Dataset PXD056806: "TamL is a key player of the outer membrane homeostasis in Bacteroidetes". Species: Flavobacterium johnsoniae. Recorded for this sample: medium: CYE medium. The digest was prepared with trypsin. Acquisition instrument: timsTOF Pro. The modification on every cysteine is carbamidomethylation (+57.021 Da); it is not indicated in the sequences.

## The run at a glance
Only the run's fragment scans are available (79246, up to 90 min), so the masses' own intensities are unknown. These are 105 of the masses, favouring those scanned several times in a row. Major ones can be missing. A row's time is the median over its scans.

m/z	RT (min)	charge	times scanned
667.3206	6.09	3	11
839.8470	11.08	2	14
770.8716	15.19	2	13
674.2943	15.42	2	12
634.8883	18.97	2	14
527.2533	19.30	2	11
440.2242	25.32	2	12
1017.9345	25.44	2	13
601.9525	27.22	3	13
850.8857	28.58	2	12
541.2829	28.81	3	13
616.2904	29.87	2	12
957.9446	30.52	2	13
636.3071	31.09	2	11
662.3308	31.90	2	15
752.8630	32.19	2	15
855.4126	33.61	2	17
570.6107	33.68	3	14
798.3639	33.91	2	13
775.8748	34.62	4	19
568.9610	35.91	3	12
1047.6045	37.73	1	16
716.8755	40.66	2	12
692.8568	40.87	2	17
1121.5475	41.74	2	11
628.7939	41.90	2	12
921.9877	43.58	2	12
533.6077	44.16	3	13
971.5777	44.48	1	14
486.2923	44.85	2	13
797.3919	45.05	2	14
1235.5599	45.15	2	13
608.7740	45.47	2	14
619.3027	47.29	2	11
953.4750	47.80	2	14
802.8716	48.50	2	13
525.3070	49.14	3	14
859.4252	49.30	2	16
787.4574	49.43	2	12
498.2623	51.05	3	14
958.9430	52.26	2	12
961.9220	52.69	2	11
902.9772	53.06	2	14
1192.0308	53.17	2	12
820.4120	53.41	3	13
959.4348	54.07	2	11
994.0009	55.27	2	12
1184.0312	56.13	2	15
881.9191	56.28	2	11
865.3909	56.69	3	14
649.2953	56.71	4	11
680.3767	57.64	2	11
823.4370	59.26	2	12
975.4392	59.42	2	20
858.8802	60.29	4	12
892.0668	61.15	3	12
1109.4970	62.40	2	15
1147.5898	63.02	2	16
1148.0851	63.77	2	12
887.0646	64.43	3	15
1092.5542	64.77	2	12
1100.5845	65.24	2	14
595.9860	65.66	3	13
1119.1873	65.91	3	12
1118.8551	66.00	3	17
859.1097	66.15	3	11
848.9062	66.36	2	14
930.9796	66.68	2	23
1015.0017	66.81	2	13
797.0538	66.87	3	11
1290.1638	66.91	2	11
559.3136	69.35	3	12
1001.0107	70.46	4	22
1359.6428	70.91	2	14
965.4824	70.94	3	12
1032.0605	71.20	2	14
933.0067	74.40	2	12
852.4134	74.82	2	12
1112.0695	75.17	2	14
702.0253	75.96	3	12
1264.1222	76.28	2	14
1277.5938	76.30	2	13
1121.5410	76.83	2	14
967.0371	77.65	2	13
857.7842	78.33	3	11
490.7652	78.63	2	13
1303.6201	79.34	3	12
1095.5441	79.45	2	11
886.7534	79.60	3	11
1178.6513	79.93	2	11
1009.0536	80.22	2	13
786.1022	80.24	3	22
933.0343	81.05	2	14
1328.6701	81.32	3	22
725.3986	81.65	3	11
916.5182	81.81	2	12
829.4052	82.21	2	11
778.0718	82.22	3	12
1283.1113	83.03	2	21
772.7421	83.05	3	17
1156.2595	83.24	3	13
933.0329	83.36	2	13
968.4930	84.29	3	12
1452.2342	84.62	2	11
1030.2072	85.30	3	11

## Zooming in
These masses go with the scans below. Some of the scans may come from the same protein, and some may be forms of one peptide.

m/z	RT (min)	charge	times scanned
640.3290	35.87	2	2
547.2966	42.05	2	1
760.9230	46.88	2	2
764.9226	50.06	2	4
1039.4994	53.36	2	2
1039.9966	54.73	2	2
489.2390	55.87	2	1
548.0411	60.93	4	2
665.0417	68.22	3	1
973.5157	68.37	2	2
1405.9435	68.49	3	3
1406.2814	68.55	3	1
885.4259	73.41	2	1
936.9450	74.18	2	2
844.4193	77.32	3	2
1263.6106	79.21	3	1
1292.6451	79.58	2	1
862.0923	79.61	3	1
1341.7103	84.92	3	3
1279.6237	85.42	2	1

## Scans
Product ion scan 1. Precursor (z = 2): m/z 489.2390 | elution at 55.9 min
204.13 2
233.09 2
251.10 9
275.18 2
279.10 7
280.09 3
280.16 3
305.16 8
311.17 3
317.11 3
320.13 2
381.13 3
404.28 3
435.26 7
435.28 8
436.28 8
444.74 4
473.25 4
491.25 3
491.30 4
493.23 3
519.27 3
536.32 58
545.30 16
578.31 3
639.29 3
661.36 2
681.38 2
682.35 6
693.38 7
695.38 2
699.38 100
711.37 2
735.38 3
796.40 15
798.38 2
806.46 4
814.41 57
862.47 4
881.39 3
Peak labels: y4 = 536.32, y5 +Y = 699.38, y6 +D = 814.41, b2 +YD = 279.10, y2-NH3 = 305.16, y5-H2O = 681.38, y5-NH3 = 682.35, y6-H2O = 796.40, a2 = 251.10, internal DYTL = 493.23
Top hit: YDYTLFR (almost certain, 99%)

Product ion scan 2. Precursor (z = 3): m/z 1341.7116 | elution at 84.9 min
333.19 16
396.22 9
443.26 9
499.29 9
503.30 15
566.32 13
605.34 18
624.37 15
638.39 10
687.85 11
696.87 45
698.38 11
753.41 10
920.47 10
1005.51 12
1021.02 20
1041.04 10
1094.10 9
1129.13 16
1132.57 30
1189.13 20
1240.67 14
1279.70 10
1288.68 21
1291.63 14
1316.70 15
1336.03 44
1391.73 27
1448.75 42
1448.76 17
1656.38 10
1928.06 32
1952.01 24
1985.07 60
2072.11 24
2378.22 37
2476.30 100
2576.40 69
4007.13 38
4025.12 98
Peak labels: y3 +SAR = 333.19, y5 +GL = 503.30, y13 = 1391.73, y14 +G = 1448.75, y19 = 1928.06, y20 +G = 1985.07, y21 +S = 2072.11, b6 = 499.29, b19 = 1952.01, b25 = 2476.30, y13-NH3 2+ = 687.85, precursor-NH3 3+ = 1336.03
Top hit: VTLGAGNTDPVYTYTLTALSGPALVVGPQTSNLFTGLSAR (about even, 60%)

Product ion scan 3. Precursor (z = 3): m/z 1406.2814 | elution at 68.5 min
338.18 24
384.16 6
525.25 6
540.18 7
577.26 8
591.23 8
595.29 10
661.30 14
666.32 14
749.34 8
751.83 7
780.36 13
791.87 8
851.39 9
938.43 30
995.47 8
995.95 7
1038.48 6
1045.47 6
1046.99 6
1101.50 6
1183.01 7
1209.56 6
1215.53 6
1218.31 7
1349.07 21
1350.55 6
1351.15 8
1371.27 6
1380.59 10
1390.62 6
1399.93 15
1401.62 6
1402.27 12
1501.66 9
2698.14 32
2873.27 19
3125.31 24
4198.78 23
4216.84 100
Peak labels: y2 +YR = 338.18, y5 +AGE = 595.29, y6 +A = 666.32, y7 +N = 780.36, y8 +A = 851.39, y9 +S = 938.43, y10 +Y = 1101.50, y11 +N = 1215.53, y15 = 1501.66, y20 2+ = 1045.47, b7 = 661.30, b27 = 2873.27, y5-H2O = 577.26, y16-H2O 2+ = 791.87, b25-NH3 = 2698.14, precursor-H2O 3+ = 1399.93
Top hit: LTGGCTAFANVNCANEATNCTWTTVGTGANYSANAAGEYR picked at isotope +1 (about even, 55%) or LTGGCTAFANVNCANEATN(deam)CTWTTVGTGANYSANAAGEYR (less likely, 15%) or LTGGCTAFANVN(deam)CANEATNCTWTTVGTGANYSANAAGEYR (less likely, 5%) or LTGGCTAFAN(deam)VNCANEATNCTWTTVGTGANYSANAAGEYR (less likely, 5%)

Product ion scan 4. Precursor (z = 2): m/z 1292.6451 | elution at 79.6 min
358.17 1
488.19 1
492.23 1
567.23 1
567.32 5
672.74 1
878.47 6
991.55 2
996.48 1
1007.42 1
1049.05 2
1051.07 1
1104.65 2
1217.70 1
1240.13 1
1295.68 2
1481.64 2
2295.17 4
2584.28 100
Peak labels: y5 = 567.32, y8 +DPV = 878.47, y9 +I = 991.55, y10 +I = 1104.65, y19 2+ = 1049.05, y21 +PT = 2295.17, b5 = 488.19, b9 = 1007.42, b6-H2O = 567.23, precursor = 2584.28
Top hit: DSSPTPCVYAMTGIIIDPVPTPPR (highly likely, 90%)

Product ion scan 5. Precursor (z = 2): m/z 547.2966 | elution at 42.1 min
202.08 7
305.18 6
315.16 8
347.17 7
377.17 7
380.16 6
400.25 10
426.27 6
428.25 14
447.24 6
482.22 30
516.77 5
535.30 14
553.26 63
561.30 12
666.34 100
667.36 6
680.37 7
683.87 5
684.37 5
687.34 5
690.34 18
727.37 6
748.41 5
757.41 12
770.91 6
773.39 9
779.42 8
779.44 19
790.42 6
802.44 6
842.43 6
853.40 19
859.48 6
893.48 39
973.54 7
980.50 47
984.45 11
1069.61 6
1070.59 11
Peak labels: y4 = 482.22, y5 +A = 553.26, y6 +I = 666.34, y7 +L = 779.44, y8 +N = 893.48, y8 2+ = 447.24, y9 +S = 980.50, b3 +ISN = 315.16, b4 +L = 428.25, a4 = 400.25, internal SN = 202.08
Top hit: ISNLIAGDYK (almost certain, 99%)

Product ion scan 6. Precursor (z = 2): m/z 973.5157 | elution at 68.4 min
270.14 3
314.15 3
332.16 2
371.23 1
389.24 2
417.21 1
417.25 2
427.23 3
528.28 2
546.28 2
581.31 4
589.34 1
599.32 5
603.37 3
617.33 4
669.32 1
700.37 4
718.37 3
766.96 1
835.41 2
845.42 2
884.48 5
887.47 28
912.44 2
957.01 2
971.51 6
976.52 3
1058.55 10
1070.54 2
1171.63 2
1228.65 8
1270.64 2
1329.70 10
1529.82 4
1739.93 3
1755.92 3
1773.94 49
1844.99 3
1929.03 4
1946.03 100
Peak labels: y3 +EIK = 389.24, y5 +TI = 603.37, y8 +GSH = 884.48, y9 +S = 971.51, y10 +S = 1058.55, y11 +L = 1171.63, y12 +G = 1228.65, y13 +T = 1329.70, y15 +SI = 1529.82, y17 +PF = 1773.94, y17 2+ = 887.47, y18 +A = 1844.99, b3 +TAP = 270.14, b4 +F = 417.21, b6 +SI = 617.33, b7 +T = 718.37, y3-H2O = 371.23, y17-H2O = 1755.92, b6-H2O = 599.32, b7-H2O = 700.37, a6 = 589.34, precursor = 1946.03, internal PFS = 332.16
Top hit: TAPFSITGLSSGSHTIEIK (almost certain, 99%)

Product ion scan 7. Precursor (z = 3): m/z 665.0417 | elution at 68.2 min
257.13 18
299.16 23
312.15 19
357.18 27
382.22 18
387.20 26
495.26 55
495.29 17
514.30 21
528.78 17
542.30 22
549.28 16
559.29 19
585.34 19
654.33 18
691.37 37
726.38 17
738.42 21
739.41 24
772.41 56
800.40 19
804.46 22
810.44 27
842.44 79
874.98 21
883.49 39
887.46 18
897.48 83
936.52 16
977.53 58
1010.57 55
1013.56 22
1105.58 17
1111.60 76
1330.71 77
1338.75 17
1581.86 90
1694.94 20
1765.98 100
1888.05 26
Peak labels: y4 = 495.26, y7 +TTI = 810.44, y8 +S = 897.48, y9 +I = 1010.57, y10 +T = 1111.60, y12 +NL = 1338.75, y15 +TAA = 1581.86, y16 +I = 1694.94, y17 +A = 1765.98, y17 2+ = 883.49, y17-NH3 2+ = 874.98, b5-H2O = 495.29
Top hit: NIAITAANLTISTTINHPK (almost certain, 99%)

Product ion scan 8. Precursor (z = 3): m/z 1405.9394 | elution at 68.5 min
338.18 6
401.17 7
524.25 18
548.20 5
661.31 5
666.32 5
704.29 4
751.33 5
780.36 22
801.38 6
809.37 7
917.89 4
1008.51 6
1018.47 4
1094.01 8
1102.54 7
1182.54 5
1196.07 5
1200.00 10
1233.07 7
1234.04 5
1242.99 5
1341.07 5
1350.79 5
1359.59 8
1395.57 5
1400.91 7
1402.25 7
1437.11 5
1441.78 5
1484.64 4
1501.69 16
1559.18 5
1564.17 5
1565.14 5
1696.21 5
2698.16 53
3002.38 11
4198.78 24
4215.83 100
Peak labels: y2 +YR = 338.18, y4 +GE = 524.25, y6 +AA = 666.32, y7 +N = 780.36, y15 = 1501.69, y15 2+ = 751.33, y22 2+ = 1182.54, y15-NH3 = 1484.64, y32-NH3 2+ = 1696.21, b25-NH3 = 2698.16, precursor = 4215.83
Top hit: LTGGCTAFANVNCANEATNCTWTTVGTGANYSANAAGEYR (about even, 60%)

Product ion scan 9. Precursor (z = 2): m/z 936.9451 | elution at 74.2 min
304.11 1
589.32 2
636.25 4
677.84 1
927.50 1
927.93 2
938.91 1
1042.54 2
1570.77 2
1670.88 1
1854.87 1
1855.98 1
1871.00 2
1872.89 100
Peak labels: y5 = 589.32, y13 = 1570.77, b6 = 636.25, precursor-H2O 2+ = 927.93, precursor = 1872.89
Top hit: ACAFADPFKFEVLDDK (about even, 60%)

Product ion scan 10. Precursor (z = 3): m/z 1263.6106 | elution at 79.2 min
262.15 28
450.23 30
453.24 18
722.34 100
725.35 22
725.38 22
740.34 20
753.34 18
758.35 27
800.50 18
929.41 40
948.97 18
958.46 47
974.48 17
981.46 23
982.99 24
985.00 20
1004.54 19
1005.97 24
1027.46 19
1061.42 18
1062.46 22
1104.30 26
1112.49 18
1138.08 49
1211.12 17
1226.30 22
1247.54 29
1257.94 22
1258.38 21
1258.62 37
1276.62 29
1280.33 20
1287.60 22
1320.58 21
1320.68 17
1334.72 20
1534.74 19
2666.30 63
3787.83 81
Peak labels: y4 = 450.23, y7 +GTN = 722.34, y19 2+ = 1005.97, b8 = 758.35, b10 +TV = 958.46, b26 = 2666.30, b8-H2O = 740.34, precursor-NH3 3+ = 1257.94
Top hit: GCPGTATITVDEPAPIVVDAPLVTQYVCAAGTNTSSR (about even, 60%)

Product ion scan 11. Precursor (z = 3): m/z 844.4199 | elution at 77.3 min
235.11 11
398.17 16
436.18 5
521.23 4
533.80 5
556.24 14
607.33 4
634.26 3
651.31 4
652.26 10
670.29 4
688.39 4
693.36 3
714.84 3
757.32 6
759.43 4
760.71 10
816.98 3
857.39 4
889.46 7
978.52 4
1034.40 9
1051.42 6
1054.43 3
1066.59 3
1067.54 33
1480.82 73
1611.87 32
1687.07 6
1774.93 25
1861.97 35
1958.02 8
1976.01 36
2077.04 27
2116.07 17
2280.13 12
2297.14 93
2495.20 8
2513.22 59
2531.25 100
Peak labels: y6 = 688.39, y7 +A = 759.43, y10 +GLH = 1066.59, y10 2+ = 533.80, y11 2+ +F = 607.33, y14 +PGL = 1480.82, y15 +M = 1611.87, y16 +Y = 1774.93, y17 +S = 1861.97, y18 +N = 1976.01, y19 +T = 2077.04, y20 2+ +G = 1067.54, y21 +Y = 2297.14, b2 +SF = 235.11, b3 +Y = 398.17, b5 +GT = 556.24, b6 +N = 670.29, b7 +S = 757.32, b9 +YM = 1051.42, y18-H2O = 1958.02, y20-H2O = 2116.07, y21-NH3 = 2280.13, b6-H2O = 652.26, b9-NH3 = 1034.40, precursor = 2531.25, internal YGTN = 436.18
Top hit: SFYGTNSYMPGLFGLHAAETVIR (almost certain, 99%)

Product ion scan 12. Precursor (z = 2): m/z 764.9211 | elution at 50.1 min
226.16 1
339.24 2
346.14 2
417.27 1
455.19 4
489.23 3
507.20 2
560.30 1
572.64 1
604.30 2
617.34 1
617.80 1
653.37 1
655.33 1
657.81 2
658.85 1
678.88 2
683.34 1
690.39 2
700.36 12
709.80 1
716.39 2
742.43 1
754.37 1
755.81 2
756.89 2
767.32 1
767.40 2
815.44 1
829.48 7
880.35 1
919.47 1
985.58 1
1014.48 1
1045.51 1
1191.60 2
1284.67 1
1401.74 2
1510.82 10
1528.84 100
Peak labels: y6 = 700.36, b2 +KP = 226.16, b3 +I = 339.24, b5 +YD = 617.34, b6 +V = 716.39, b7 +I = 829.48, y6-NH3 = 683.34, precursor = 1528.84
Top hit: KPIYDVIPNQDVK (highly likely, 90%)

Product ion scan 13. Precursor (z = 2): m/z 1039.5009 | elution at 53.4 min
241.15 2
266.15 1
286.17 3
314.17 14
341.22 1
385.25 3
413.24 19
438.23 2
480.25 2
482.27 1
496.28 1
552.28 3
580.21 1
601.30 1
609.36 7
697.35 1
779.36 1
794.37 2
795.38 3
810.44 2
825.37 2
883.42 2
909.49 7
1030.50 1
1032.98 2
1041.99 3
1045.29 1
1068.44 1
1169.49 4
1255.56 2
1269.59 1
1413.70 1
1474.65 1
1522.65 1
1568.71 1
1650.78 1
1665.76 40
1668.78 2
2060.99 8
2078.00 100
Peak labels: y4 = 438.23, y5 +N = 552.28, y8 +GAN = 794.37, y10 +CN = 1068.44, y11 +T = 1169.49, y15 = 1568.71, y16 +P = 1665.76, b3 +AEI = 314.17, b4 +V = 413.24, b6 +PV = 609.36, b8 +SN = 810.44, b9 +V = 909.49, a3 = 286.17, a4 = 385.25, precursor-H2O 2+ = 1030.50, precursor = 2078.00
Top hit: AEIVPVSNVTCNGANNGSFK (almost certain, 99%)

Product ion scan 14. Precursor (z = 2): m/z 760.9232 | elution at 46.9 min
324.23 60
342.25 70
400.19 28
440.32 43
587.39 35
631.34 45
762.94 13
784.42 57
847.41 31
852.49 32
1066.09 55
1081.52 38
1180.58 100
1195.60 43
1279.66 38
Peak labels: y5 = 631.34, y7 +SE = 847.41, y9 +FS = 1081.52, y10 +V = 1180.58, y11 +V = 1279.66, b4 = 440.32, b5 +F = 587.39, b3-NH3 = 324.23
Top hit: LKVVFSSEIQNEK (almost certain, 99%)

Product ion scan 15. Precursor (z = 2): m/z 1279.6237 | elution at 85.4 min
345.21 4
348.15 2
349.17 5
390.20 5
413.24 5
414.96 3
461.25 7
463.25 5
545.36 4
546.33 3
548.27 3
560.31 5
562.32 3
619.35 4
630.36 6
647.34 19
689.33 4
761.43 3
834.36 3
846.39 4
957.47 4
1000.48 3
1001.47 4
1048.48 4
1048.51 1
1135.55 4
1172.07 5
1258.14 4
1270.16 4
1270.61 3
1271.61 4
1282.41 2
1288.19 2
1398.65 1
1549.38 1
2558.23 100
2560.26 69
Peak labels: y3 +TPK = 345.21, y9 = 1048.51, b3 +AFE = 348.15, b4 +I = 461.25, b5 +V = 560.31, b6 +S = 647.34, b10 = 1135.55, a6 = 619.35, precursor-H2O 2+ = 1270.61
Top hit: AFEIVSPEFDYVLDCIDSITPK (highly likely, 90%)

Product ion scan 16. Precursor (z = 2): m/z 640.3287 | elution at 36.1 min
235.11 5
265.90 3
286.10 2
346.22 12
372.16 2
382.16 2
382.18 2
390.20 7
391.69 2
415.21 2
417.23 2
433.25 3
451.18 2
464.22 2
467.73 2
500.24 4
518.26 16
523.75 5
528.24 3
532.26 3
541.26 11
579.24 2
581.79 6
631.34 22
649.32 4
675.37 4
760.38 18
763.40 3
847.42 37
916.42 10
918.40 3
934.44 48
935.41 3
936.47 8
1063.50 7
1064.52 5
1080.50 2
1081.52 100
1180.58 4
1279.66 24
Compared with scan 14, this peptide measures about 241.19 Da lighter. The peaks in common include scan 14's y5, y7, y9 and y10.
Peak labels: y3 +NEK = 390.20, y4 +Q = 518.26, y5 +I = 631.34, y6 +E = 760.38, y7 +S = 847.42, y8 +S = 934.44, y8 2+ = 467.73, y9 +F = 1081.52, y9 2+ = 541.26, y10 +V = 1180.58, b3 +VVF = 346.22, b4 +S = 433.25, b6 +SE = 649.32, y4-H2O = 500.24, y7-H2O 2+ = 415.21, y8-H2O = 916.42, y9-H2O = 1063.50, y9-H2O 2+ = 532.26, y10-H2O 2+ = 581.79, internal FS = 235.11, internal FSSE = 451.18
Top hit: VVFSSEIQNEK (almost certain, 99%)

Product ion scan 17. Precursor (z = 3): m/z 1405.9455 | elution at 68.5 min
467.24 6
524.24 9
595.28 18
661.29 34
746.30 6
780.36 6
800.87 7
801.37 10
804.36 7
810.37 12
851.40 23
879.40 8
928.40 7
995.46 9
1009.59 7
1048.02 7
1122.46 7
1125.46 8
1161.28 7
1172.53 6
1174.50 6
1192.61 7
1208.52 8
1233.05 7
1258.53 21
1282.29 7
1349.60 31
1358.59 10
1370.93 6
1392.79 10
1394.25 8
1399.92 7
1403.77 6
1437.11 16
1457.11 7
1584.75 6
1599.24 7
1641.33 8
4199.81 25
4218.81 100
Peak labels: y4 = 524.24, y5 +A = 595.28, y7 +NA = 780.36, y8 +A = 851.40, y16 2+ = 800.87, y23 2+ = 1233.05, b7 = 661.29, b9 +FA = 879.40, precursor-H2O 3+ = 1399.92, y16 2+ M+1 = 801.37
Top hit: LTGGCTAFANVNCANEATNCTWTTVGTGANYSANAAGEYR (about even, 60%)

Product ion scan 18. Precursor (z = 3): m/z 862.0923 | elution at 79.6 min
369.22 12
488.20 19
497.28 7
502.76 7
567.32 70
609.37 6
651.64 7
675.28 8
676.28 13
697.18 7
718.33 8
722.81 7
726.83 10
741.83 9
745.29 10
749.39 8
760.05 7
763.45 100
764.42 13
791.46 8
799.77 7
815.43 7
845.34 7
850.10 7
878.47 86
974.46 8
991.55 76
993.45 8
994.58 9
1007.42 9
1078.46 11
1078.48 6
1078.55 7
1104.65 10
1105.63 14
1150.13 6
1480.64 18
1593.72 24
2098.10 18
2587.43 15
The same neutral mass as scan 4, at another charge and at about the same time. Recurring here: scan 4's b5, b9, y5, y8, y9 and y10.
Peak labels: y3 +PPR = 369.22, y5 +PT = 567.32, y7 +PV = 763.45, y8 +D = 878.47, y9 +I = 991.55, y10 +I = 1104.65, y11 2+ +I = 609.37, b5 = 488.20, b7 +PC = 745.29, b9 +VY = 1007.42, b10 +A = 1078.46, b14 = 1480.64, b15 +I = 1593.72
Top hit: DSSPTPCVYAMTGIIIDPVPTPPR (highly likely, 90%)

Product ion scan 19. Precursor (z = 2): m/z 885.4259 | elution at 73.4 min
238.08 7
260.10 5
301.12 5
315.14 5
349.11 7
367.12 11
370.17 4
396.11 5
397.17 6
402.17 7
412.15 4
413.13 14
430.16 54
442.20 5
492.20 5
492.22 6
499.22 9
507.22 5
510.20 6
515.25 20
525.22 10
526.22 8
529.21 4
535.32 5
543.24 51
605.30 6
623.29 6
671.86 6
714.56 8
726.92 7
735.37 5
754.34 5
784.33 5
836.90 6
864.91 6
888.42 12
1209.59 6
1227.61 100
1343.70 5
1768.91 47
Peak labels: y10 = 1227.61, y12 2+ +EL = 735.37, b3 +NGE = 301.12, b4 +E = 430.16, b5 +L = 543.24, b8 +PSG = 784.33, y10-H2O = 1209.59, y10-H2O 2+ = 605.30, b4-H2O = 412.15, b4-NH3 = 413.13, b5-H2O = 525.22, b5-NH3 = 526.22, a5 = 515.25
Top hit: NGEELPSGDYWYVLK (more likely than not, 70%)

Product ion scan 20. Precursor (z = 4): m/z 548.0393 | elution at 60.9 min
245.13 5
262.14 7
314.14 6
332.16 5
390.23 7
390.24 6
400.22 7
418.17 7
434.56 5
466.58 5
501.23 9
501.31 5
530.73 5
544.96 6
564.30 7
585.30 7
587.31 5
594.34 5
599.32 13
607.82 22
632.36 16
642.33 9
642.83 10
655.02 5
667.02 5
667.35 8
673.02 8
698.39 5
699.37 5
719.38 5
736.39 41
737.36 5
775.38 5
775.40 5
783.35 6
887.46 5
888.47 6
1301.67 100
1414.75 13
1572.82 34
Compared with scan 6, the neutral mass is about 243.11 Da heavier. Moved by the same mass: scan 6's y3 to 632.36 (y5 here), y10 to 1301.67 (y12 here), y11 to 1414.75 (y13 here), y13 to 1572.82 (y15 here).
Peak labels: y2 +DK = 262.14, y3 +K = 390.24, y5 +EI = 632.36, y10 2+ = 564.30, y11 2+ +S = 607.82, y12 +S = 1301.67, y12 3+ = 434.56, y13 +L = 1414.75, y14 2+ +G = 736.39, y15 +T = 1572.82, y19 3+ = 673.02, b8 = 775.40, b9 +L = 888.47, y12-H2O 2+ = 642.33, y12-NH3 2+ = 642.83, y13-NH3 2+ = 699.37, b6-H2O = 599.32, internal PF = 245.13, internal PFS = 332.16
Top hit: TAPFSITGLSSGSHTIEIKDK (almost certain, 99%)

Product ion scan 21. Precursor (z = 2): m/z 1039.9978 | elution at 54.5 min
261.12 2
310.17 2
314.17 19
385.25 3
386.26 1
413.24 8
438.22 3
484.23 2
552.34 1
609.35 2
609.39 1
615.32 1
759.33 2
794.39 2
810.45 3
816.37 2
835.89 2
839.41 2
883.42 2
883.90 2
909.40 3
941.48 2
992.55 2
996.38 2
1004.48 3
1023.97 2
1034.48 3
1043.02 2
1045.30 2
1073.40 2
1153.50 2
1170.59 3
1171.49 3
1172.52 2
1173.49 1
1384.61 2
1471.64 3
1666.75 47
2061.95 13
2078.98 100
Compared with scan 13, this peptide measures about 0.99 Da heavier. Recurring here: scan 13's b3, b4, b6 and b8. Shifted by that mass: scan 13's y16 to 1666.75.
Peak labels: y8 = 794.39, y9 +N(deam) = 909.40, y16 = 1666.75, y17 2+ +V = 883.42, y19 2+ +EI = 1004.48, b3 +AEI = 314.17, b4 +V = 413.24, b6 +PV = 609.35, b8 +SN = 810.45, b11 +VTC = 1170.59, b10-H2O = 992.55, a4 = 385.25, precursor = 2078.98
Top hit: AEIVPVSNVTCN(deam)GANNGSFK (more likely than not, 70%)

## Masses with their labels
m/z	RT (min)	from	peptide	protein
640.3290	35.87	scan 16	VVFSSEIQNEK	UBA/THIF-type NAD/FAD binding protein (A5FG62)
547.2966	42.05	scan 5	ISNLIAGDYK	sprB
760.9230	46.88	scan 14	LKVVFSSEIQNEK	UBA/THIF-type NAD/FAD binding protein (A5FG62)
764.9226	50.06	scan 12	KPIYDVIPNQDVK	sprB
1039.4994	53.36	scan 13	AEIVPVSNVTCNGANNGSFK	sprB
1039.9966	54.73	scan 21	AEIVPVSNVTCN(deam)GANNGSFK (uncertain)	sprB, if the peptide is right
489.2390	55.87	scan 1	YDYTLFR	sprB
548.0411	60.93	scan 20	TAPFSITGLSSGSHTIEIKDK	sprB
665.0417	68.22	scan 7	NIAITAANLTISTTINHPK	sprB
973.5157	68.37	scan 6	TAPFSITGLSSGSHTIEIK	sprB
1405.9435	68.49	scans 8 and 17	LTGGCTAFANVNCANEATNCTWTTVGTGANYSANAAGEYR (uncertain)	sprB, if the peptide is right
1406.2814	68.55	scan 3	LTGGCTAFANVNCANEATNCTWTTVGTGANYSANAAGEYR picked at isotope +1 (uncertain)	sprB, if the peptide is right
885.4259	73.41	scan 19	NGEELPSGDYWYVLK (uncertain)	sprB, if the peptide is right
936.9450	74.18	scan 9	ACAFADPFKFEVLDDK (uncertain)	sprB, if the peptide is right
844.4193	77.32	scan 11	SFYGTNSYMPGLFGLHAAETVIR	UBA/THIF-type NAD/FAD binding protein (A5FG62)
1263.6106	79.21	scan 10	GCPGTATITVDEPAPIVVDAPLVTQYVCAAGTNTSSR (uncertain)	sprB, if the peptide is right
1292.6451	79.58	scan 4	DSSPTPCVYAMTGIIIDPVPTPPR	sprB
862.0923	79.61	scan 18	DSSPTPCVYAMTGIIIDPVPTPPR	sprB
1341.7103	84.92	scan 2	VTLGAGNTDPVYTYTLTALSGPALVVGPQTSNLFTGLSAR (uncertain)	sprB, if the peptide is right
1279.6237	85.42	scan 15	AFEIVSPEFDYVLDCIDSITPK	UBA/THIF-type NAD/FAD binding protein (A5FG62)

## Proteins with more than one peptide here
- Scans 1, 4, 5, 6, 7, 12, 13, 18 and 20: 8 peptides of SprB (sprB, A1E5U5). These scans cover residues 268-286, 305-311, 592-615, 781-793, 909-928, 3496-3516 and 5720-5729 of its 6497 residues. Scans 2, 3, 8, 9, 10, 17, 19 and 21 may belong here too.
- Scans 11, 14, 15 and 16: 4 peptides of UBA/THIF-type NAD/FAD binding protein (Fjoh_2776, A5FG62). These scans cover residues 106-127, 185-197 and 210-232 of its 237 residues.